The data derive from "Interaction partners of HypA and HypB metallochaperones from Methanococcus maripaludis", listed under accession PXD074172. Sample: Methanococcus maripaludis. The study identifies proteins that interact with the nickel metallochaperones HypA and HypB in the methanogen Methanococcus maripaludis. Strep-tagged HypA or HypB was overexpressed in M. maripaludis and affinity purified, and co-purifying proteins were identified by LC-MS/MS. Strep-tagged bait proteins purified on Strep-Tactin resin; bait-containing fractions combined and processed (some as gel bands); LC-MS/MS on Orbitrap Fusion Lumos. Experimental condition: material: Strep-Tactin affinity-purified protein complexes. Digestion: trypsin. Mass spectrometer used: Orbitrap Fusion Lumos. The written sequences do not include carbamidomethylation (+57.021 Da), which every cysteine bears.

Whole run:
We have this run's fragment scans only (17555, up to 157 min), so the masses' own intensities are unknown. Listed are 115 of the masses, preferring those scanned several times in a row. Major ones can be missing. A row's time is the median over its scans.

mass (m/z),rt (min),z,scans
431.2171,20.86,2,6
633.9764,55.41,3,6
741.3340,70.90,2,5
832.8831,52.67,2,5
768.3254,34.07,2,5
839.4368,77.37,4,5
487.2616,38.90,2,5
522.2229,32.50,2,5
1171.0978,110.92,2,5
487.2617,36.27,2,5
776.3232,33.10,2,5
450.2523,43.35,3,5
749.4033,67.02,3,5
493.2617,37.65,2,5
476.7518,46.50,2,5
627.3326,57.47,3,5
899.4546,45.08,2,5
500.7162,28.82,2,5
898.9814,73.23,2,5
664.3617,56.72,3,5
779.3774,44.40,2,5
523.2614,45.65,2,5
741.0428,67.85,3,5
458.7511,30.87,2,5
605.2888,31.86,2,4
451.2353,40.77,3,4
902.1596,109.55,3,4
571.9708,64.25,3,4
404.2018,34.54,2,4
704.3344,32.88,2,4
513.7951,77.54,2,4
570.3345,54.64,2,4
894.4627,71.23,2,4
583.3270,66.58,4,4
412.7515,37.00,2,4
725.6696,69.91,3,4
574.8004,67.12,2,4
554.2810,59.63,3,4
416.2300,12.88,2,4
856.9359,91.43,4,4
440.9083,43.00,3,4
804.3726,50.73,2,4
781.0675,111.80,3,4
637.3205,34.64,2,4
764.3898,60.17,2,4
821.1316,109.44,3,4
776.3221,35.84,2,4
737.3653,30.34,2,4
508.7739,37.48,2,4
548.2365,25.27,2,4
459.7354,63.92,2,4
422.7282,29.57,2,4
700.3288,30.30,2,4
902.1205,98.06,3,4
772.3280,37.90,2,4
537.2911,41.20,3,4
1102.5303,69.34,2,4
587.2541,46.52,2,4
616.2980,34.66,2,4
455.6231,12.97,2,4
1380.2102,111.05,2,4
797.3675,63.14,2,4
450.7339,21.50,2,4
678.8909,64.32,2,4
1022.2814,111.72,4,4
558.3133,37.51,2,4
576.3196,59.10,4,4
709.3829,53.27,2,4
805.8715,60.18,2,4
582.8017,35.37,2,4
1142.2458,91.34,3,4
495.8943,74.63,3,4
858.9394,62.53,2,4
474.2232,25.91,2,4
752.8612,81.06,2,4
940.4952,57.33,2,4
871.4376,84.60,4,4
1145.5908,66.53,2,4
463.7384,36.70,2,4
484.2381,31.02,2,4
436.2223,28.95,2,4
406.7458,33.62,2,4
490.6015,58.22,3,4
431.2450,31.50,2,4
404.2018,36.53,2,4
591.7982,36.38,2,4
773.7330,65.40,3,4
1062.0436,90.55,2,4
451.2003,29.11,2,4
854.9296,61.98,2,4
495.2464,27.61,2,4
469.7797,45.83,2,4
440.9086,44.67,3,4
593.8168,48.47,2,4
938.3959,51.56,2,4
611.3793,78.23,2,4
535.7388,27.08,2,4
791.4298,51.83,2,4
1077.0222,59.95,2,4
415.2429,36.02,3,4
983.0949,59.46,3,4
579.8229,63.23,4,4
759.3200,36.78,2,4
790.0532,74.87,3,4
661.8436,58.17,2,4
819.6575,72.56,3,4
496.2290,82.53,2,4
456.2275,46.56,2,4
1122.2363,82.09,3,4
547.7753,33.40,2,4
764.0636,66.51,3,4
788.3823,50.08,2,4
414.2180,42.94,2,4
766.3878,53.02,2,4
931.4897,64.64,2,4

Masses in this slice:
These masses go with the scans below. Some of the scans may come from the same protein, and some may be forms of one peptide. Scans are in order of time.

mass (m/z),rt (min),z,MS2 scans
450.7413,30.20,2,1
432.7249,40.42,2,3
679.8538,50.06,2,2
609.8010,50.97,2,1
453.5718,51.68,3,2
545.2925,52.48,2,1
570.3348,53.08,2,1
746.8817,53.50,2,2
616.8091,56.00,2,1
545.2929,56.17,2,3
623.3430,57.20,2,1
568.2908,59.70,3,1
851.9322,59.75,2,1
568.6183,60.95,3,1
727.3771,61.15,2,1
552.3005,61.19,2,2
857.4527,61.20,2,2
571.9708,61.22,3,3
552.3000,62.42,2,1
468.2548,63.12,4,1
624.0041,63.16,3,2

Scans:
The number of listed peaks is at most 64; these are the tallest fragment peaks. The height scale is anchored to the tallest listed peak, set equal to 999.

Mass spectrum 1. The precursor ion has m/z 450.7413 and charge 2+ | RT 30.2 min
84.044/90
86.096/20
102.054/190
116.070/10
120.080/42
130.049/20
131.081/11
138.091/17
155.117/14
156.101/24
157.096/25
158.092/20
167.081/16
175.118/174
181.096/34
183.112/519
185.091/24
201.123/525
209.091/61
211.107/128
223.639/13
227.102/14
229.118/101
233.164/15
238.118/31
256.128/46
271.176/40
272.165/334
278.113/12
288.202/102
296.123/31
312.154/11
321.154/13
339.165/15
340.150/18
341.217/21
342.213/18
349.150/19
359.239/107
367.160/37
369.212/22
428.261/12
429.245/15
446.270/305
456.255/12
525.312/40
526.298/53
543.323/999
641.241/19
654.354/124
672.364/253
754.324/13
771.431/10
Peak identities: 175.118: y1 +R; 288.202: y2 +L; 359.239: y3 +A; 446.270: y4 +S; 223.639: y4^2; 543.323: y5 +P; 272.165: y5^2; 672.364: y6 +E; 771.431: y7 +V; 229.118: b2 +EV; 158.092: y1-NH3; 271.176: y2-NH3; 342.213: y3-NH3; 428.261: y4-H2O; 429.245: y4-NH3; 525.312: y5-H2O; 526.298: y5-NH3; 654.354: y6-H2O; 211.107: b2-H2O; 340.150: b3-H2O; 102.054: a1; 201.123: a2; 157.096: int(PS-CO); 167.081: int(PS-H2O); 185.091: int(PS); 209.091: int(EP-H2O); 227.102: int(EP); 238.118: int(PSA-H2O); 256.128: int(PSA); 369.212: int(PSAL); 84.044: immonium E-H2O; 86.096: immonium L/I
Call: EVEPSALR (very high, 99%)
Source protein: Transitional endoplasmic reticulum ATPase (HNP88_000152, A0A7J9P876)

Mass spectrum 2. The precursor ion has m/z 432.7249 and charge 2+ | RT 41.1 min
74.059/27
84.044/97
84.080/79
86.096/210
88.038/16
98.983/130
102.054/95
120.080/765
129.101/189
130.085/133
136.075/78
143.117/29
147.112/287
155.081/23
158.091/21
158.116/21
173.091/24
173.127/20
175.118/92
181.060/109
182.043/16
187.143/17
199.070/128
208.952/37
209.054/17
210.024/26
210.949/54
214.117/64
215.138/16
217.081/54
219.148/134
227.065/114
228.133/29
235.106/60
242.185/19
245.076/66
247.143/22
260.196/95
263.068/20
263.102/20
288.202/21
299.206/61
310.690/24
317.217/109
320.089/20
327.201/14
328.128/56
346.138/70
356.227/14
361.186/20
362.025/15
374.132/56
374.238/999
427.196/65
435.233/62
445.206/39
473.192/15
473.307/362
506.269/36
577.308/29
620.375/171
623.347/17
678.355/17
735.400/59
Peak identities: 147.112: y1 +K; 260.196: y2 +L; 317.217: y3 +G; 374.238: y4 +G; 473.307: y5 +V; 620.375: y6 +F; 310.690: y6^2; 735.400: y7 +D; 245.076: b2 +ED; 129.101: y1-H2O; 130.085: y1-NH3; 242.185: y2-H2O; 299.206: y3-H2O; 356.227: y4-H2O; 227.065: b2-H2O; 374.132: b3-H2O; 102.054: a1; 217.081: a2; 214.117: int(VGG); 219.148: int(FV-CO); 228.133: int(GGL); 235.106: int(DF-CO); 247.143: int(FV); 263.102: int(DF); 327.201: int(VGGL); 361.186: int(FVGG); 84.044: immonium E-H2O; 84.080: immonium K-NH3; 86.096: immonium L/I; 88.038: immonium D; 120.080: immonium F
Call: EDFVGGLK (very high, 99%)
Source protein: Transitional endoplasmic reticulum ATPase (HNP88_000152, A0A7J9P876)

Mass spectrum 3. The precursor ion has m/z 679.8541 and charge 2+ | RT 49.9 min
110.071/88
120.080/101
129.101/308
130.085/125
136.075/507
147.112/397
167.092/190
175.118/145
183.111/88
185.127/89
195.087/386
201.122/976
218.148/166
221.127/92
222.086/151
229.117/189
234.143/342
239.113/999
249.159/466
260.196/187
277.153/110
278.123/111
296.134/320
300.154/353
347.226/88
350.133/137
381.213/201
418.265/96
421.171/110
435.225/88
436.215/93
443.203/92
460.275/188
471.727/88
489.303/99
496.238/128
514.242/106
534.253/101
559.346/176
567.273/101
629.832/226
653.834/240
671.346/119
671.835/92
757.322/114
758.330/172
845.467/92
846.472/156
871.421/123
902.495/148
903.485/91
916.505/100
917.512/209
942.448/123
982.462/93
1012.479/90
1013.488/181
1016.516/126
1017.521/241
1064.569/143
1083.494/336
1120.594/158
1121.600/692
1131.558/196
Peak identities: 147.112: y1 +K; 234.143: y2 +S; 347.226: y3 +L; 418.265: y4 +A; 489.303: y5 +A; 845.467: y9; 916.505: y10 +A; 1120.594: y12 +GF; 239.113: b2 +TH; 296.134: b3 +G; 443.203: b4 +F; 514.242: b5 +A; 757.322: b8 +GAD; 1012.479: b11 +LAA; 129.101: y1-H2O; 130.085: y1-NH3; 278.123: b3-H2O; 671.346: p-NH3^2; 300.154: int(ADL); 110.071: immonium H; 120.080: immonium F
Call: THGFAGADLAALSK (very high, 99%)
Source protein: Transitional endoplasmic reticulum ATPase (HNP88_000152, A0A7J9P876)

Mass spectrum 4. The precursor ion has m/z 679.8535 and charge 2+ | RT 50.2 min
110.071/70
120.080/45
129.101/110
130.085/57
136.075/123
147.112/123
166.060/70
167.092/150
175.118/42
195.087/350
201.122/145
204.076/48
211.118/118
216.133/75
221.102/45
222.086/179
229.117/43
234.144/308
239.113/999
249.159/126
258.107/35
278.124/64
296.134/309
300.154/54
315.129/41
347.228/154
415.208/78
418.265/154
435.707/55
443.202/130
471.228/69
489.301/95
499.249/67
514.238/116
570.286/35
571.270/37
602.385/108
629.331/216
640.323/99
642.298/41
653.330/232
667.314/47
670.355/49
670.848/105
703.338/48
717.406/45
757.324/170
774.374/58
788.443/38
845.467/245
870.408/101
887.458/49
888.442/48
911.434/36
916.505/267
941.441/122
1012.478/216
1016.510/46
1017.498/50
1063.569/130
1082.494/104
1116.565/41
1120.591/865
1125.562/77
The same precursor as scan 3 and at about the same time. Shared peaks include scan 3's y1, y2, y3, y4, y5, y9, y10 and y12.
Peak identities: 147.112: y1 +K; 234.144: y2 +S; 347.228: y3 +L; 418.265: y4 +A; 489.301: y5 +A; 602.385: y6 +L; 717.406: y7 +D; 788.443: y8 +A; 845.467: y9 +G; 916.505: y10 +A; 1063.569: y11 +F; 1120.591: y12 +G; 629.331: y13^2 +H; 239.113: b2 +TH; 296.134: b3 +G; 443.202: b4 +F; 514.238: b5 +A; 642.298: b7 +GA; 757.324: b8 +D; 870.408: b9 +L; 435.707: b9^2; 941.441: b10 +A; 471.228: b10^2; 1012.478: b11 +A; 1125.562: b12 +L; 129.101: y1-H2O; 130.085: y1-NH3; 216.133: y2-H2O; 221.102: b2-H2O; 278.124: b3-H2O; 211.118: a2; 415.208: a4; 670.848: p-H2O^2; 167.092: int(HG-CO); 195.087: int(HG); 201.122: int(LS); 229.117: int(DL); 300.154: int(ADL); 315.129: int(AGAD); 110.071: immonium H; 120.080: immonium F
Call: THGFAGADLAALSK (very high, 99%)
Source protein: Transitional endoplasmic reticulum ATPase (HNP88_000152, A0A7J9P876)

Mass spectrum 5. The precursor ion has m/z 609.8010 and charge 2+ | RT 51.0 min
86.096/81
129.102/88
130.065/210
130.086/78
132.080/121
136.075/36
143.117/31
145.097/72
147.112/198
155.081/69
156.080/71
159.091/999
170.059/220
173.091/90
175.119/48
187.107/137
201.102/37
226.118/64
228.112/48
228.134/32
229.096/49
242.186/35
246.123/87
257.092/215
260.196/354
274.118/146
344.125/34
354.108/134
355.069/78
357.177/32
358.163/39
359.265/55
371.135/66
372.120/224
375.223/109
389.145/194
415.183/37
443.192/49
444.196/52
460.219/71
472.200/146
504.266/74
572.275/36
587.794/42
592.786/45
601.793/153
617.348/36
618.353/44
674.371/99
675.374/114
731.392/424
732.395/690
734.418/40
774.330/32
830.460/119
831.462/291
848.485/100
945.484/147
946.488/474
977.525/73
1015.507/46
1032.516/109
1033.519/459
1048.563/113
Peak identities: 147.112: y1 +K; 260.196: y2 +I; 375.223: y3 +D; 504.266: y4 +E; 617.348: y5 +L; 674.371: y6 +G; 731.392: y7 +G; 830.460: y8 +V; 945.484: y9 +D; 1032.516: y10 +S; 274.118: b2 +WS; 389.145: b3 +D; 129.102: y1-H2O; 130.086: y1-NH3; 242.186: y2-H2O; 371.135: b3-H2O; 246.123: a2; 228.134: int(GGL); 357.177: int(GGLE); 358.163: int(LED); 415.183: int(GLED); 86.096: immonium L/I; 159.091: immonium W
Call: WSDVGGLEDIK (very high, 99%)
Source protein: Transitional endoplasmic reticulum ATPase (HNP88_000152, A0A7J9P876)

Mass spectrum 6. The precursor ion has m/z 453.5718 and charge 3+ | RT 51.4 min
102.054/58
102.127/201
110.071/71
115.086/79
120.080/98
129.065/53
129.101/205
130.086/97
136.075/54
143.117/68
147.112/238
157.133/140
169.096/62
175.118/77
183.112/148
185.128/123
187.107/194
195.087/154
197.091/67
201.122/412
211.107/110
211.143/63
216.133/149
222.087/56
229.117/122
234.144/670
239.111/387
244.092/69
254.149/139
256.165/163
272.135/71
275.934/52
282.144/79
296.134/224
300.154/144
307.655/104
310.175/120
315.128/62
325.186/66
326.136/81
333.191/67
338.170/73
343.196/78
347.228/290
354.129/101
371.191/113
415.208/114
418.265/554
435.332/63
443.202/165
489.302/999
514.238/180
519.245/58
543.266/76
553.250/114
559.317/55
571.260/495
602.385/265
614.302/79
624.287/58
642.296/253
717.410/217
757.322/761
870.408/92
The same neutral mass as scan 3, at another charge. The peaks in common include that scan's b4, b5, b8, y1, y2, y3, y4 and y5.
Peak identities: 147.112: y1 +K; 234.144: y2 +S; 347.228: y3 +L; 418.265: y4 +A; 489.302: y5 +A; 602.385: y6 +L; 717.410: y7 +D; 239.111: b2 +TH; 296.134: b3 +G; 443.202: b4 +F; 514.238: b5 +A; 571.260: b6 +G; 642.296: b7 +A; 757.322: b8 +D; 870.408: b9 +L; 129.101: y1-H2O; 130.086: y1-NH3; 216.133: y2-H2O; 201.122: y4-NH3^2; 553.250: b6-H2O; 624.287: b7-H2O; 415.208: a4; 543.266: a6; 614.302: a7; 129.065: int(AG); 157.133: int(LA-CO); 185.128: int(LA); 195.087: int(HG); 229.117: int(DL); 244.092: int(GAD); 256.165: int(LAA); 300.154: int(ADL); 315.128: int(AGAD); 343.196: int(AALS); 371.191: int(ADLA); 110.071: immonium H; 120.080: immonium F
Call: THGFAGADLAALSK (very high, 99%)
Source protein: Transitional endoplasmic reticulum ATPase (HNP88_000152, A0A7J9P876)

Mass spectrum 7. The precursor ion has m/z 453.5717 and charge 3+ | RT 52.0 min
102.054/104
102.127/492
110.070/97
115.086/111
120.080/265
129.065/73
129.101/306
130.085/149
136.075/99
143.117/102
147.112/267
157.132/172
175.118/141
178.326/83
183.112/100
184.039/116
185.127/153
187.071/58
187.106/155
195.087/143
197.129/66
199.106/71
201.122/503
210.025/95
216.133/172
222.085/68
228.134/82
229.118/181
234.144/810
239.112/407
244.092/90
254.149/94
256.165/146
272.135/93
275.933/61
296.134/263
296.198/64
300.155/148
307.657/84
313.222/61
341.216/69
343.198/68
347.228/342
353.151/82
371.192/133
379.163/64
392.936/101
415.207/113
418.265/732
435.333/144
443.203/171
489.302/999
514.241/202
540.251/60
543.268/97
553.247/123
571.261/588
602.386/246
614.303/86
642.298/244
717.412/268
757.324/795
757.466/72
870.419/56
The same precursor as scan 6. Shared peaks include scan 6's b8, y1, y2, y3, y4, y5, y6 and y7.
Peak identities: 147.112: y1 +K; 234.144: y2 +S; 347.228: y3 +L; 418.265: y4 +A; 489.302: y5 +A; 602.386: y6 +L; 717.412: y7 +D; 239.112: b2 +TH; 296.134: b3 +G; 443.203: b4 +F; 514.241: b5 +A; 571.261: b6 +G; 642.298: b7 +A; 757.324: b8 +D; 379.163: b8^2; 129.101: y1-H2O; 130.085: y1-NH3; 216.133: y2-H2O; 201.122: y4-NH3^2; 553.247: b6-H2O; 415.207: a4; 543.268: a6; 614.303: a7; 129.065: int(AG); 157.132: int(LA-CO); 185.127: int(LA); 187.071: int(AD); 195.087: int(HG); 229.118: int(DL); 244.092: int(GAD); 256.165: int(LAA); 300.155: int(ADL); 343.198: int(AALS); 371.192: int(ADLA); 110.070: immonium H; 120.080: immonium F
Call: THGFAGADLAALSK (very high, 99%)
Source protein: Transitional endoplasmic reticulum ATPase (HNP88_000152, A0A7J9P876)

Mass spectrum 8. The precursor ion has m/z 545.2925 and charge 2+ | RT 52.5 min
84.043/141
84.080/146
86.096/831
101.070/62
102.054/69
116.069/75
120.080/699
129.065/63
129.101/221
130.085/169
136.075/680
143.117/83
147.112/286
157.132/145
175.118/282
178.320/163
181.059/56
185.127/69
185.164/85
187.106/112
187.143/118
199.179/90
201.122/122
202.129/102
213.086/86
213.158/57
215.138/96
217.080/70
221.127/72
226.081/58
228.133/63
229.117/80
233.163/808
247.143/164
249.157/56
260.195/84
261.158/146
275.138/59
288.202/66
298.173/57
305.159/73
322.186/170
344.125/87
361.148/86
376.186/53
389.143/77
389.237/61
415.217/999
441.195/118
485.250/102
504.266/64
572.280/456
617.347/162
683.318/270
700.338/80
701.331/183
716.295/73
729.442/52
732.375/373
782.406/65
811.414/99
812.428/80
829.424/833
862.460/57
Peak identities: 147.112: y1 +K; 389.237: y3 +LE; 504.266: y4 +D; 617.347: y5 +I; 732.375: y6 +D; 829.424: y7 +P; 415.217: y7^2; 261.158: b2 +FL; 129.101: y1-H2O; 130.085: y1-NH3; 811.414: y7-H2O; 233.163: a2; 201.122: int(DI-CO); 213.086: int(PD); 229.117: int(DI); 441.195: int(PDID); 683.318: int(PDIDLE); 84.043: immonium E-H2O; 84.080: immonium K-NH3; 86.096: immonium L/I; 102.054: immonium E; 120.080: immonium F
Call: FLPDIDLEK (very high, 98%)
Source protein: Transitional endoplasmic reticulum ATPase (HNP88_000152, A0A7J9P876)

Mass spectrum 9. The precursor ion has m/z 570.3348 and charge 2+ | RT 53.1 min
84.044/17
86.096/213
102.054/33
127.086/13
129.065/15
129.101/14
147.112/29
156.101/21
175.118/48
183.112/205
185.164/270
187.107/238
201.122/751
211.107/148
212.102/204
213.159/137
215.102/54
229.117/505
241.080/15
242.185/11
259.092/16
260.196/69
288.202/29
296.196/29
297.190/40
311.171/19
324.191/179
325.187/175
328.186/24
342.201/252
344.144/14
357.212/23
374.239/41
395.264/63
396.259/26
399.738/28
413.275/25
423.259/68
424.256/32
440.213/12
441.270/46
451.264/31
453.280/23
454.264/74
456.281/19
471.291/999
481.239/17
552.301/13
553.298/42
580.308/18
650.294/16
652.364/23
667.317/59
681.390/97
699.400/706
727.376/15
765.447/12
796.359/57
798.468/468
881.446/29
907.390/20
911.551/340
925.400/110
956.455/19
Peak identities: 147.112: y1 +K; 260.196: y2 +I; 374.239: y3 +N; 471.291: y4 +P; 699.400: y6 +EV; 798.468: y7 +V; 399.738: y7^2; 911.551: y8 +L; 456.281: y8^2; 229.117: b2 +EV; 342.201: b3 +L; 441.270: b4 +V; 129.101: y1-H2O; 242.185: y2-H2O; 357.212: y3-NH3; 453.280: y4-H2O; 454.264: y4-NH3; 681.390: y6-H2O; 211.107: b2-H2O; 324.191: b3-H2O; 423.259: b4-H2O; 552.301: b5-H2O; 102.054: a1; 201.122: a2; 413.275: a4; 185.164: int(VL-CO); 212.102: int(PN); 213.159: int(VL); 311.171: int(VPN); 325.187: int(PNI); 328.186: int(VEV); 424.256: int(VPNI); 440.213: int(EVPN); 84.044: immonium E-H2O; 86.096: immonium L/I
Call: EVLVEVPNIK (very high, 99%)
Source protein: Transitional endoplasmic reticulum ATPase (HNP88_000152, A0A7J9P876)

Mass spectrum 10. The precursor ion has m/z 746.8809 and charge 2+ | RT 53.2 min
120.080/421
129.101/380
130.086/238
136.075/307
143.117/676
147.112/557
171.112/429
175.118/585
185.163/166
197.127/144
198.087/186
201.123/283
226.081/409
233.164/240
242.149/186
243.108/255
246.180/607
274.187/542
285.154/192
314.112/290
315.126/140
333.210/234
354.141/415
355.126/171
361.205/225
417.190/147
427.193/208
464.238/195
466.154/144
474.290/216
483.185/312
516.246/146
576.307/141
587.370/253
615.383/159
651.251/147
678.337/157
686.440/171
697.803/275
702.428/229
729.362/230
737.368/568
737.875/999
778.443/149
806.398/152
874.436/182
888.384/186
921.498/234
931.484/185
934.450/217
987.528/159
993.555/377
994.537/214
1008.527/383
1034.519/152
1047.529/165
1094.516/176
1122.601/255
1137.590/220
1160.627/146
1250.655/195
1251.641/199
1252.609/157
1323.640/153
Peak identities: 147.112: y1 +K; 246.180: y2 +V; 333.210: y3 +S; 778.443: y7; 921.498: y8 +E[Methyl]; 1008.527: y9 +S; 171.112: b2 +AV; 242.149: b3 +A; 129.101: y1-H2O; 130.086: y1-NH3; 143.117: a2; 737.875: p-H2O^2; 285.154: int(VAN); 315.126: int(ANE); 120.080: immonium F
Call: AVANESE[Methyl]ANFISVK (high, 90%)
Source protein: Transitional endoplasmic reticulum ATPase (HNP88_000152, A0A7J9P876)

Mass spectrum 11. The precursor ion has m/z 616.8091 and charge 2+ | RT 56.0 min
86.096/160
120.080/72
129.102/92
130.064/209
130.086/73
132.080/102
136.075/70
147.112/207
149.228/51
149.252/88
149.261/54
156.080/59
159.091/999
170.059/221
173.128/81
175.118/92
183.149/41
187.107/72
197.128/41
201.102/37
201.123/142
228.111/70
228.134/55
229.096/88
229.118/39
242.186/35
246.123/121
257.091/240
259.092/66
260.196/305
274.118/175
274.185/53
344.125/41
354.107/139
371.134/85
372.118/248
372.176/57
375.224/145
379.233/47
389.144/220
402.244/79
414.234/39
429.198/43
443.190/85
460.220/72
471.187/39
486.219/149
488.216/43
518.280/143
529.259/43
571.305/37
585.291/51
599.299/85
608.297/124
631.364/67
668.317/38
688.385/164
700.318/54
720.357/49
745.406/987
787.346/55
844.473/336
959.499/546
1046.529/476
Compared with scan 5, the neutral mass is about 14.02 Da heavier. Shared peaks include scan 5's b2, b3, y1, y2 and y3. Moved by the same mass: scan 5's y4 to 518.280, y5 to 631.364, y6 to 688.385, y7 to 745.406, y8 to 844.473.
Peak identities: 147.112: y1 +K; 260.196: y2 +I; 375.224: y3 +D; 518.280: y4 +E[Methyl]; 631.364: y5 +L; 688.385: y6 +G; 745.406: y7 +G; 844.473: y8 +V; 959.499: y9 +D; 1046.529: y10 +S; 274.118: b2 +WS; 389.144: b3 +D; 488.216: b4 +V; 129.102: y1-H2O; 130.086: y1-NH3; 242.186: y2-H2O; 371.134: b3-H2O; 246.123: a2; 460.220: a4; 608.297: p-NH3^2; 201.123: int(DI-CO); 228.134: int(GGL); 229.118: int(DI); 259.092: int(E[Methyl]D); 372.176: int(LE[Methyl]D); 429.198: int(GLE[Methyl]D); 86.096: immonium L/I; 159.091: immonium W
Call: WSDVGGLE[Methyl]DIK (high, 90%)
Source protein: Transitional endoplasmic reticulum ATPase (HNP88_000152, A0A7J9P876)

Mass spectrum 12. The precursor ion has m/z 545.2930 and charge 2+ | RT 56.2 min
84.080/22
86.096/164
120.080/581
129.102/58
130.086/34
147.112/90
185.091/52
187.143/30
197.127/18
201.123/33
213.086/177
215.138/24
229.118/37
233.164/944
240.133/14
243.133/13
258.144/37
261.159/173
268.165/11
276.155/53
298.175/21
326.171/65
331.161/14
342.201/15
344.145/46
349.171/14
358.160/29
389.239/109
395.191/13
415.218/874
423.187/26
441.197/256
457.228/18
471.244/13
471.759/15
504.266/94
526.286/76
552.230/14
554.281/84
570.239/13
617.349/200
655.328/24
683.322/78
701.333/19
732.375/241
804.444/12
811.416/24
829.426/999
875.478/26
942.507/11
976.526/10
The same precursor as scan 8, but 4 min later. The peaks in common include scan 8's b2, y1, y3, y4, y5, y6, y7 and y7^2.
Peak identities: 147.112: y1 +K; 276.155: y2 +E; 389.239: y3 +L; 504.266: y4 +D; 617.349: y5 +I; 732.375: y6 +D; 829.426: y7 +P; 415.218: y7^2; 942.507: y8 +L; 471.759: y8^2; 261.159: b2 +FL; 129.102: y1-H2O; 130.086: y1-NH3; 258.144: y2-H2O; 811.416: y7-H2O; 233.164: a2; 185.091: int(PD-CO); 201.123: int(DI-CO); 213.086: int(PD); 215.138: int(LE-CO); 229.118: int(DI); 243.133: int(LE); 326.171: int(LPD); 342.201: int(IDL); 344.145: int(DID); 358.160: int(DLE); 441.197: int(PDID); 457.228: int(DIDL); 471.244: int(IDLE); 554.281: int(PDIDL); 683.322: int(PDIDLE); 84.080: immonium K-NH3; 86.096: immonium L/I; 120.080: immonium F
Call: FLPDIDLEK (very high, 99%)
Source protein: Transitional endoplasmic reticulum ATPase (HNP88_000152, A0A7J9P876)

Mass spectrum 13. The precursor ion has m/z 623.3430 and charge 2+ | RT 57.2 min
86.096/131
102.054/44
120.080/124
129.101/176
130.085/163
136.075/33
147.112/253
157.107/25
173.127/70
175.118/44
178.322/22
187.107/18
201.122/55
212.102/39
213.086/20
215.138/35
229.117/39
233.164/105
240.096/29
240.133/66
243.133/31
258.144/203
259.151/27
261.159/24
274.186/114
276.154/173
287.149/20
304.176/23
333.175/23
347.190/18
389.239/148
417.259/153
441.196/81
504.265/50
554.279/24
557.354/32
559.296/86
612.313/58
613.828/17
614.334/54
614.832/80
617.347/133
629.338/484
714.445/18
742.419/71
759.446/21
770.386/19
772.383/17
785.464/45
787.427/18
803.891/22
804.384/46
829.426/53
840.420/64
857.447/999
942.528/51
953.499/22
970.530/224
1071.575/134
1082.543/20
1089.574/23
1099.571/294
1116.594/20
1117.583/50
Against scan 12, this peptide measures about 156.10 Da heavier. The peaks in common include scan 12's y1, y2, y3, y4, y5 and y7. Shifted by that mass: scan 12's b2 to 417.259 (b3 here).
Peak identities: 147.112: y1 +K; 276.154: y2 +E; 389.239: y3 +L; 504.265: y4 +D; 617.347: y5 +I; 829.426: y7 +PD; 1089.574: y9 +FL; 304.176: b2 +RF; 417.259: b3 +L; 629.338: b5 +PD; 742.419: b6 +I; 857.447: b7 +D; 970.530: b8 +L; 1099.571: b9 +E; 129.101: y1-H2O; 130.085: y1-NH3; 258.144: y2-H2O; 1071.575: y9-H2O; 287.149: b2-NH3; 612.313: b5-NH3; 840.420: b7-NH3; 953.499: b8-NH3; 1082.543: b9-NH3; 614.334: p-H2O^2; 614.832: p-NH3^2; 201.122: int(DI-CO); 213.086: int(PD); 215.138: int(LE-CO); 229.117: int(DI); 233.164: int(FL-CO); 243.133: int(LE); 261.159: int(FL); 441.196: int(PDID); 554.279: int(PDIDL); 86.096: immonium L/I; 102.054: immonium E; 120.080: immonium F
Call: RFLPDIDLEK (very high, 99%)
Source protein: Transitional endoplasmic reticulum ATPase (HNP88_000152, A0A7J9P876)

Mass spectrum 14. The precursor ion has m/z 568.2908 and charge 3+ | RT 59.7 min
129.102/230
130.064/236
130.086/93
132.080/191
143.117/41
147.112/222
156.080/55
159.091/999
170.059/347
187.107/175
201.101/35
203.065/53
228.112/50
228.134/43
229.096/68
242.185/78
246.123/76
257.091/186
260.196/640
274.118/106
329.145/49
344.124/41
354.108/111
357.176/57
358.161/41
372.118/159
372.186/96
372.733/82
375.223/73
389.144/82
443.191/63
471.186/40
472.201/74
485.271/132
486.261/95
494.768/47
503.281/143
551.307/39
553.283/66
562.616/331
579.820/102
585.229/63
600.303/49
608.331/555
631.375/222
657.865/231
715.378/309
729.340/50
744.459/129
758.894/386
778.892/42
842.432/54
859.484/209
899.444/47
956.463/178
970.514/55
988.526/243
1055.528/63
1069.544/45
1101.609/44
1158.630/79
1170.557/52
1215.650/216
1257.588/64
Relative to scan 5, the neutral mass is about 484.26 Da heavier. Recurring here: scan 5's b2, b3, y1, y2 and y3. Shifted by that mass: scan 5's y4 to 988.526 (y8 here), y5 to 1101.609 (y9 here), y6 to 1158.630 (y10 here), y7 to 1215.650 (y11 here).
Peak identities: 147.112: y1 +K; 260.196: y2 +L; 375.223: y3 +D; 503.281: y4 +Q; 631.375: y5 +K; 744.459: y6 +I; 372.733: y6^2; 859.484: y7 +D; 988.526: y8 +E; 494.768: y8^2; 1101.609: y9 +L; 551.307: y9^2; 1158.630: y10 +G; 579.820: y10^2; 1215.650: y11 +G; 608.331: y11^2; 657.865: y12^2 +V; 715.378: y13^2 +D; 758.894: y14^2 +S; 274.118: b2 +WS; 389.144: b3 +D; 129.102: y1-H2O; 130.086: y1-NH3; 242.185: y2-H2O; 485.271: y4-H2O; 970.514: y8-H2O; 246.123: a2; 562.616: p-NH3^3; 203.065: int(SD); 228.134: int(GGL); 329.145: int(DVGG); 357.176: int(QDL); 358.161: int(LED); 372.186: int(KQD); 159.091: immonium W
Call: WSDVGGLEDIKQDLK (very high, 99%)
Source protein: Transitional endoplasmic reticulum ATPase (HNP88_000152, A0A7J9P876)

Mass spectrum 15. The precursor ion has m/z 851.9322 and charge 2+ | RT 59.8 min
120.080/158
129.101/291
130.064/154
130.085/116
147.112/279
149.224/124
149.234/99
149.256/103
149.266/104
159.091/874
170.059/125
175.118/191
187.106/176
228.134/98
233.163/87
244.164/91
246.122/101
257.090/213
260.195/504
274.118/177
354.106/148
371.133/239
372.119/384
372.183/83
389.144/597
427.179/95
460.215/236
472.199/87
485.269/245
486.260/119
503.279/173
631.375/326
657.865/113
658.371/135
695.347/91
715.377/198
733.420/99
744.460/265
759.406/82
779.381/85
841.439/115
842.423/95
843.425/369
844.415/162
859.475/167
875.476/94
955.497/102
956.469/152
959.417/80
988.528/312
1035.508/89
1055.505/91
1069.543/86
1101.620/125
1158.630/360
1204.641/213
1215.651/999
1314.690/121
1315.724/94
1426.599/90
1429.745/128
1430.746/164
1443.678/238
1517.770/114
Same neutral mass as scan 14, in a different charge state and at about the same time. Recurring here: that scan's y6, y7, y8, y9, y10, y11, y12^2 and y13^2.
Peak identities: 147.112: y1 +K; 260.195: y2 +L; 503.279: y4 +QD; 631.375: y5 +K; 744.460: y6 +I; 859.475: y7 +D; 988.528: y8 +E; 1101.620: y9 +L; 1158.630: y10 +G; 1215.651: y11 +G; 657.865: y12^2 +V; 1429.745: y13 +D; 715.377: y13^2; 274.118: b2 +WS; 389.144: b3 +D; 959.417: b9; 1443.678: b13; 129.101: y1-H2O; 130.085: y1-NH3; 485.269: y4-H2O; 486.260: y4-NH3; 371.133: b3-H2O; 246.122: a2; 843.425: p-NH3^2; 228.134: int(GGL); 372.183: int(KQD); 159.091: immonium W; 658.371: y12^2+i; 1430.746: y13+i
Call: WSDVGGLEDIKQDLK (very high, 99%)
Source protein: Transitional endoplasmic reticulum ATPase (HNP88_000152, A0A7J9P876)

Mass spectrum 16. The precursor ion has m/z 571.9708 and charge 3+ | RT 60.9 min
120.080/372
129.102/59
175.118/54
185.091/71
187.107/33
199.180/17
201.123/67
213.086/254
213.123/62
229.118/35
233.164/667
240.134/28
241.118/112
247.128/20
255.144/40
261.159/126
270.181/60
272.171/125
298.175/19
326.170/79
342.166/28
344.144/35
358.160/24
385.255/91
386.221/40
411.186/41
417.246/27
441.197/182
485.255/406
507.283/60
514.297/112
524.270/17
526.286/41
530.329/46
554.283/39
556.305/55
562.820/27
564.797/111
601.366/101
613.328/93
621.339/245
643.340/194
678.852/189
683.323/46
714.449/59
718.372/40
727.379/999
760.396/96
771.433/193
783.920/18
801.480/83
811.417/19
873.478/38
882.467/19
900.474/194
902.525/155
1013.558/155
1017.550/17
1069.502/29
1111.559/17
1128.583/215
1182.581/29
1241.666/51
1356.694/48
Against scan 12, this peptide measures about 624.32 Da heavier. Shared peaks include that scan's b2. Shifted by that mass: scan 12's y1 to 771.433 (y6 here), y2 to 900.474 (y7 here), y3 to 1013.558 (y8 here), y4 to 1128.583 (y9 here), y5 to 1241.666 (y10 here).
Peak identities: 175.118: y1 +R; 272.171: y2 +P; 385.255: y3 +I; 514.297: y4 +E; 643.340: y5 +E; 771.433: y6 +K; 386.221: y6^2; 900.474: y7 +E; 1013.558: y8 +L; 507.283: y8^2; 1128.583: y9 +D; 564.797: y9^2; 1241.666: y10 +I; 621.339: y10^2; 1356.694: y11 +D; 678.852: y11^2; 727.379: y12^2 +P; 485.255: y12^3; 783.920: y13^2 +L; 261.159: b2 +FL; 255.144: y2-NH3; 882.467: y7-H2O; 1111.559: y9-NH3; 718.372: y12-H2O^2; 233.164: a2; 185.091: int(PD-CO); 201.123: int(DI-CO); 213.086: int(PD); 229.118: int(DI); 326.170: int(LPD); 344.144: int(DID); 358.160: int(DLE); 441.197: int(PDID); 554.283: int(PDIDL); 683.323: int(PDIDLE); 120.080: immonium F
Call: FLPDIDLEKEEIPR (very high, 99%)
Source protein: Transitional endoplasmic reticulum ATPase (HNP88_000152, A0A7J9P876)
Likely also present: GVLLFGPPGTGK (2+), giving 270.181: b3; 530.329: b5; 556.305: y6; 613.328: y7; 760.396: y8; 873.478: y9

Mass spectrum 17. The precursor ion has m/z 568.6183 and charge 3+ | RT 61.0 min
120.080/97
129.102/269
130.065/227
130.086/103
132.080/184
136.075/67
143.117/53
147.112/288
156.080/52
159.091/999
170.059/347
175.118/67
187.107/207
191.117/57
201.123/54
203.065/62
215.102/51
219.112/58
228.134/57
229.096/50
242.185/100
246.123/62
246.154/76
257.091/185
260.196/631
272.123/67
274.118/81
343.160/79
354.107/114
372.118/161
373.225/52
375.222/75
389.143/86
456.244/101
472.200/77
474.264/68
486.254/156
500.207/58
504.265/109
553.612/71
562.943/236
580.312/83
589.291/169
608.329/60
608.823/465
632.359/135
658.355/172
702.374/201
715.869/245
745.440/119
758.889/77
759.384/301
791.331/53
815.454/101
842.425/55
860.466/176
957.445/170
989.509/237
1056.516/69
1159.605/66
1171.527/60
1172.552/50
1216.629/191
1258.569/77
Against scan 14, this peptide measures about 0.98 Da heavier. Shared peaks include that scan's b2, b3, y1, y2 and y3. Shifted by that mass, divided by the ion's charge: scan 14's y4 to 504.265, y5 to 632.359, y6 to 745.440, y6^2 to 373.225, y7 to 860.466.
Peak identities: 147.112: y1 +K; 260.196: y2 +L; 375.222: y3 +D; 504.265: y4 +Q[Deamidated]; 632.359: y5 +K; 745.440: y6 +I; 373.225: y6^2; 860.466: y7 +D; 989.509: y8 +E; 1159.605: y10 +GL; 580.312: y10^2; 1216.629: y11 +G; 608.823: y11^2; 658.355: y12^2 +V; 715.869: y13^2 +D; 759.384: y14^2 +S; 274.118: b2 +WS; 389.143: b3 +D; 129.102: y1-H2O; 130.086: y1-NH3; 242.185: y2-H2O; 486.254: y4-H2O; 246.123: a2; 562.943: p-NH3^3; 187.107: int(DV-CO); 203.065: int(SD); 215.102: int(DV); 228.134: int(GGL); 272.123: int(DVG); 159.091: immonium W
Call: WSDVGGLEDIKQ[Deamidated]DLK (very high, 99%)
Source protein: Transitional endoplasmic reticulum ATPase (HNP88_000152, A0A7J9P876)

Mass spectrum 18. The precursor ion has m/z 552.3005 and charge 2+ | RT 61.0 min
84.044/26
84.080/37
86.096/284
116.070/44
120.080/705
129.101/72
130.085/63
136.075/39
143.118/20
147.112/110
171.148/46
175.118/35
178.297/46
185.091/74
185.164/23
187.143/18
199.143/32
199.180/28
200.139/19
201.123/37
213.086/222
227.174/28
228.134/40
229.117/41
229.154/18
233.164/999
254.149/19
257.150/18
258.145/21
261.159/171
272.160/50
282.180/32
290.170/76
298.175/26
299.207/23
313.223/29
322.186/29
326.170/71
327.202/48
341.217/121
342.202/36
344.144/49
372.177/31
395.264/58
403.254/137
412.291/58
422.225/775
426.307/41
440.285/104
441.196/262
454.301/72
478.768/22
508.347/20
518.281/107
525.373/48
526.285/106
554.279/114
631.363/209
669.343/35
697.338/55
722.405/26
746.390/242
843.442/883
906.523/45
Against scan 12, this peptide measures about 14.02 Da heavier. The peaks in common include scan 12's b2 and y1. Shifted by that mass: scan 12's y2 to 290.170, y3 to 403.254, y4 to 518.281, y5 to 631.363, y6 to 746.390.
Peak identities: 147.112: y1 +K; 290.170: y2 +E[Methyl]; 403.254: y3 +L; 518.281: y4 +D; 631.363: y5 +I; 746.390: y6 +D; 843.442: y7 +P; 422.225: y7^2; 478.768: y8^2 +L; 261.159: b2 +FL; 129.101: y1-H2O; 130.085: y1-NH3; 272.160: y2-H2O; 233.164: a2; 185.091: int(PD-CO); 201.123: int(DI-CO); 213.086: int(PD); 229.117: int(DI); 229.154: int(LE[Methyl]-CO); 257.150: int(LE[Methyl]); 326.170: int(LPD); 342.202: int(IDL); 344.144: int(DID); 372.177: int(DLE[Methyl]); 441.196: int(PDID); 554.279: int(PDIDL); 697.338: int(PDIDLE[Methyl]); 84.080: immonium K-NH3; 86.096: immonium L/I; 120.080: immonium F
Call: FLPDIDLE[Methyl]K (high, 90%)
Source protein: Transitional endoplasmic reticulum ATPase (HNP88_000152, A0A7J9P876)

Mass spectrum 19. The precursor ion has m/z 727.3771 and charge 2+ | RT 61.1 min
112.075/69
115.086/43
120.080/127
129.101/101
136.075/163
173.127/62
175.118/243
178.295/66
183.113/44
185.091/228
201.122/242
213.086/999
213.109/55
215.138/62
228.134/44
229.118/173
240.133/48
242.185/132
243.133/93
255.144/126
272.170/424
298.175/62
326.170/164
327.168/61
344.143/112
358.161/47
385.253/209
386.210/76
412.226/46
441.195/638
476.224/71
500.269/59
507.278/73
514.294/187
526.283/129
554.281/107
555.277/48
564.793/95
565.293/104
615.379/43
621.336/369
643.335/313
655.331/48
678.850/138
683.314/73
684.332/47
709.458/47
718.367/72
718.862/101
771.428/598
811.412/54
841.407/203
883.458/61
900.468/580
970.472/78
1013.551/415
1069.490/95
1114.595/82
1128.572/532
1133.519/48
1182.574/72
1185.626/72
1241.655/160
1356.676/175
Compared with scan 16, the neutral mass is about 260.15 Da lighter. Shared peaks include scan 16's y8, y8^2, y9, y9^2, y10, y10^2, y11 and y11^2.
Peak identities: 175.118: y1 +R; 272.170: y2 +P; 385.253: y3 +I; 514.294: y4 +E; 643.335: y5 +E; 771.428: y6 +K; 386.210: y6^2; 900.468: y7 +E; 1013.551: y8 +L; 507.278: y8^2; 1128.572: y9 +D; 564.793: y9^2; 1241.655: y10 +I; 621.336: y10^2; 1356.676: y11 +D; 678.850: y11^2; 213.086: b2 +PD; 326.170: b3 +I; 441.195: b4 +D; 554.281: b5 +L; 683.314: b6 +E; 811.412: b7 +K; 1069.490: b9 +EE; 1182.574: b10 +I; 255.144: y2-NH3; 883.458: y7-NH3; 185.091: a2; 298.175: a3; 526.283: a5; 718.367: p-H2O^2; 718.862: p-NH3^2; 201.122: int(DI-CO); 215.138: int(LE-CO); 229.118: int(DI); 243.133: int(LE); 344.143: int(DID); 500.269: int(LEKE); 565.293: y9^2+i
Call: PDIDLEKEEIPR (very high, 99%)
Source protein: Transitional endoplasmic reticulum ATPase (HNP88_000152, A0A7J9P876)

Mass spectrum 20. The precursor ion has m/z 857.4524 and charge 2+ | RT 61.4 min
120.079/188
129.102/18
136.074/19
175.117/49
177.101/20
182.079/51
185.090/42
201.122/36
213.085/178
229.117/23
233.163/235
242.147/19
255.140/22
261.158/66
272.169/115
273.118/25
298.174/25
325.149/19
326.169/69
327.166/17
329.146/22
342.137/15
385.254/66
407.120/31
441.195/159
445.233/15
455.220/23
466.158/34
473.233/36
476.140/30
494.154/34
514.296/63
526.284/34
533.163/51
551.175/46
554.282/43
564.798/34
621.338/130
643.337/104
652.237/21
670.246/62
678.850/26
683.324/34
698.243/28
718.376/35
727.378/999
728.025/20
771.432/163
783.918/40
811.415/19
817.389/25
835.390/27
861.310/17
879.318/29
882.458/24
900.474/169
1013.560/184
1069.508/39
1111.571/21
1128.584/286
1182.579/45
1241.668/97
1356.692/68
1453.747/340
Same neutral mass as scan 16, in a different charge state and at about the same time. Shared peaks include that scan's y9, y9^2, y10, y10^2, y11, y11^2, y12^2 and y13^2.
Peak identities: 175.117: y1 +R; 272.169: y2 +P; 385.254: y3 +I; 514.296: y4 +E; 643.337: y5 +E; 771.432: y6 +K; 900.474: y7 +E; 1013.560: y8 +L; 1128.584: y9 +D; 564.798: y9^2; 1241.668: y10 +I; 621.338: y10^2; 1356.692: y11 +D; 678.850: y11^2; 1453.747: y12 +P; 727.378: y12^2; 783.918: y13^2 +L; 261.158: b2 +FL; 473.233: b4 +PD; 882.458: y7-H2O; 718.376: y12-H2O^2; 233.163: a2; 185.090: int(PD-CO); 201.122: int(DI-CO); 213.085: int(PD); 229.117: int(DI); 326.169: int(LPD); 441.195: int(PDID); 554.282: int(PDIDL); 683.324: int(PDIDLE); 120.079: immonium F
Call: FLPDIDLEKEEIPR (very high, 99%)
Source protein: Transitional endoplasmic reticulum ATPase (HNP88_000152, A0A7J9P876)

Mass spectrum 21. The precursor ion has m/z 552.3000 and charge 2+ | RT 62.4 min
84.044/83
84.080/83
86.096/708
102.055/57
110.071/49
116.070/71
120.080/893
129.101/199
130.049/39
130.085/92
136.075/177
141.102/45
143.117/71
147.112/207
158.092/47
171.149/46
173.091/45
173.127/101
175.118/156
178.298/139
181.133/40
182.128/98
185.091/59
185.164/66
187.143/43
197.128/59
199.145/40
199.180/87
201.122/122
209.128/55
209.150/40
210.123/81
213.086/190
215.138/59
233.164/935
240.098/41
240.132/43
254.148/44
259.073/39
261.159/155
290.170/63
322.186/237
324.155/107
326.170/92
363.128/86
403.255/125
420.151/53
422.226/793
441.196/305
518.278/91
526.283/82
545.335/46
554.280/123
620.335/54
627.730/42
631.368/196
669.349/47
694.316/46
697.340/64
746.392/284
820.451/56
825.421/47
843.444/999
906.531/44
The same precursor as scan 18. The peaks in common include scan 18's y1, y2, y3, y4, y5, y6, y7 and y7^2.
Peak identities: 147.112: y1 +K; 290.170: y2 +E[Methyl]; 403.255: y3 +L; 518.278: y4 +D; 631.368: y5 +I; 746.392: y6 +D; 843.444: y7 +P; 422.226: y7^2; 261.159: b2 +FL; 129.101: y1-H2O; 130.085: y1-NH3; 233.164: a2; 185.091: int(PD-CO); 213.086: int(PD); 326.170: int(LPD); 441.196: int(PDID); 554.280: int(PDIDL); 697.340: int(PDIDLE[Methyl]); 84.080: immonium K-NH3; 86.096: immonium L/I; 120.080: immonium F
Call: FLPDIDLE[Methyl]K (high, 90%)
Source protein: Transitional endoplasmic reticulum ATPase (HNP88_000152, A0A7J9P876)

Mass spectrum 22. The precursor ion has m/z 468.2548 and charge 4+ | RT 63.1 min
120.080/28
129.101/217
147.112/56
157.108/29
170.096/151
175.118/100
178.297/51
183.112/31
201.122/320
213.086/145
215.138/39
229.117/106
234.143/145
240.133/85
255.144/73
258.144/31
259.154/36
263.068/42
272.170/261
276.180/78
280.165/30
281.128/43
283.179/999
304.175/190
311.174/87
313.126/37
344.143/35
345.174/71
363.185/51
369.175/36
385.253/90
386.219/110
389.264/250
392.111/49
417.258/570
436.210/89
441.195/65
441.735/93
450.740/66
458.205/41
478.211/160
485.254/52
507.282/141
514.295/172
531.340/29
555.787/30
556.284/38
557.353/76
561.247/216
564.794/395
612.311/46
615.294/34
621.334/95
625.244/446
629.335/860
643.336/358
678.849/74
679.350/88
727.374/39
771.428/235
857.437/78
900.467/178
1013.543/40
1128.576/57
Compared with scan 16, the neutral mass is about 156.10 Da heavier. The peaks in common include scan 16's y6^2, y7, y8^2, y9, y9^2, y10^2, y12^2 and y12^3. Shifted by that mass: scan 16's b2 to 417.258 (b3 here).
Peak identities: 175.118: y1 +R; 272.170: y2 +P; 385.253: y3 +I; 514.295: y4 +E; 643.336: y5 +E; 771.428: y6 +K; 386.219: y6^2; 900.467: y7 +E; 450.740: y7^2; 507.282: y8^2 +L; 1128.576: y9 +D; 564.794: y9^2; 621.334: y10^2 +I; 727.374: y12^2 +PD; 485.254: y12^3; 304.175: b2 +RF; 417.258: b3 +L; 629.335: b5 +PD; 857.437: b7 +ID; 678.849: b11^2; 157.108: y1-H2O; 255.144: y2-NH3; 441.735: y7-H2O^2; 555.787: y9-H2O^2; 556.284: y9-NH3^2; 612.311: b5-NH3; 276.180: a2; 389.264: a3; 201.122: int(DI-CO); 213.086: int(PD); 229.117: int(DI); 240.133: int(EK-H2O); 258.144: int(EK); 344.143: int(DID); 441.195: int(PDID); 120.080: immonium F; 679.350: b11^2+i
Call: RFLPDIDLEKEEIPR (very high, 99%)
Source protein: Transitional endoplasmic reticulum ATPase (HNP88_000152, A0A7J9P876)

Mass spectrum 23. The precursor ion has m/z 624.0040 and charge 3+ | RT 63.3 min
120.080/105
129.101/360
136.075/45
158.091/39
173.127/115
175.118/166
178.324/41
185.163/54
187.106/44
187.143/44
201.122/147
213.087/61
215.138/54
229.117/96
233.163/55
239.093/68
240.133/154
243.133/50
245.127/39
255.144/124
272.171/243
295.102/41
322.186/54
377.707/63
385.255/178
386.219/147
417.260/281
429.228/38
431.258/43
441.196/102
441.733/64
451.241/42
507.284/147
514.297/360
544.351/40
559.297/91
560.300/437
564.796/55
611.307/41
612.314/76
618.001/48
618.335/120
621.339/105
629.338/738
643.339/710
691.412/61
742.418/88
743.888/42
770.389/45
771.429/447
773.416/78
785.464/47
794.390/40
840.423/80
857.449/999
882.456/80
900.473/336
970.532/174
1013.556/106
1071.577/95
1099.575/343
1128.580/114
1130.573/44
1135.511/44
The same neutral mass as scan 22, at another charge and at about the same time. The peaks in common include scan 22's y5, y6, y6^2, y7, y8^2, y9, y9^2 and y10^2.
Peak identities: 175.118: y1 +R; 272.171: y2 +P; 385.255: y3 +I; 514.297: y4 +E; 643.339: y5 +E; 771.429: y6 +K; 386.219: y6^2; 900.473: y7 +E; 1013.556: y8 +L; 507.284: y8^2; 1128.580: y9 +D; 564.796: y9^2; 621.339: y10^2 +I; 417.260: b3 +RFL; 629.338: b5 +PD; 742.418: b6 +I; 857.449: b7 +D; 429.228: b7^2; 970.532: b8 +L; 1099.575: b9 +E; 158.091: y1-NH3; 255.144: y2-NH3; 377.707: y6-NH3^2; 882.456: y7-H2O; 441.733: y7-H2O^2; 612.314: b5-NH3; 840.423: b7-NH3; 1071.577: a9; 618.001: p-H2O^3; 618.335: p-NH3^3; 201.122: int(DI-CO); 213.087: int(PD); 215.138: int(LE-CO); 229.117: int(DI); 243.133: int(LE); 441.196: int(PDID); 120.080: immonium F
Call: RFLPDIDLEKEEIPR (very high, 99%)
Source protein: Transitional endoplasmic reticulum ATPase (HNP88_000152, A0A7J9P876)

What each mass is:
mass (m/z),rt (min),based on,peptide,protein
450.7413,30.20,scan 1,EVEPSALR,Transitional endoplasmic reticulum ATPase (A0A7J9P876)
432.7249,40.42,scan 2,EDFVGGLK,Transitional endoplasmic reticulum ATPase (A0A7J9P876)
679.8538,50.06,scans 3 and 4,THGFAGADLAALSK,Transitional endoplasmic reticulum ATPase (A0A7J9P876)
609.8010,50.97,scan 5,WSDVGGLEDIK,Transitional endoplasmic reticulum ATPase (A0A7J9P876)
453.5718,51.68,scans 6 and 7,THGFAGADLAALSK,Transitional endoplasmic reticulum ATPase (A0A7J9P876)
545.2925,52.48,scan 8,FLPDIDLEK,Transitional endoplasmic reticulum ATPase (A0A7J9P876)
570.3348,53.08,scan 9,EVLVEVPNIK,Transitional endoplasmic reticulum ATPase (A0A7J9P876)
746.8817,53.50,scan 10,AVANESE[Methyl]ANFISVK,Transitional endoplasmic reticulum ATPase (A0A7J9P876)
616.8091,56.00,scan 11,WSDVGGLE[Methyl]DIK,Transitional endoplasmic reticulum ATPase (A0A7J9P876)
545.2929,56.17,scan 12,FLPDIDLEK,Transitional endoplasmic reticulum ATPase (A0A7J9P876)
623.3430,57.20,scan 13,RFLPDIDLEK,Transitional endoplasmic reticulum ATPase (A0A7J9P876)
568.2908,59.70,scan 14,WSDVGGLEDIKQDLK,Transitional endoplasmic reticulum ATPase (A0A7J9P876)
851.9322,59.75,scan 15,WSDVGGLEDIKQDLK,Transitional endoplasmic reticulum ATPase (A0A7J9P876)
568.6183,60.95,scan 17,WSDVGGLEDIKQ[Deamidated]DLK,Transitional endoplasmic reticulum ATPase (A0A7J9P876)
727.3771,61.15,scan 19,PDIDLEKEEIPR,Transitional endoplasmic reticulum ATPase (A0A7J9P876)
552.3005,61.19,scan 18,FLPDIDLE[Methyl]K,Transitional endoplasmic reticulum ATPase (A0A7J9P876)
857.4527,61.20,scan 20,FLPDIDLEKEEIPR,Transitional endoplasmic reticulum ATPase (A0A7J9P876)
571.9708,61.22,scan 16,FLPDIDLEKEEIPR,Transitional endoplasmic reticulum ATPase (A0A7J9P876)
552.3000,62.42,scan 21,FLPDIDLE[Methyl]K,Transitional endoplasmic reticulum ATPase (A0A7J9P876)
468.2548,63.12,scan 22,RFLPDIDLEKEEIPR,Transitional endoplasmic reticulum ATPase (A0A7J9P876)
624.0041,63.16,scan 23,RFLPDIDLEKEEIPR,Transitional endoplasmic reticulum ATPase (A0A7J9P876)

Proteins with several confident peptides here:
- Scans 1, 2, 3, 4, 5, 6, 7, 8, 9, 10, 11, 12, 13, 14, 15, 16, 17, 18, 19, 20, 21, 22 and 23: 12 peptides of Transitional endoplasmic reticulum ATPase (HNP88_000152, A0A7J9P876). These scans cover residues 433-446, 455-469, 480-520 and 560-573 of its 788 residues.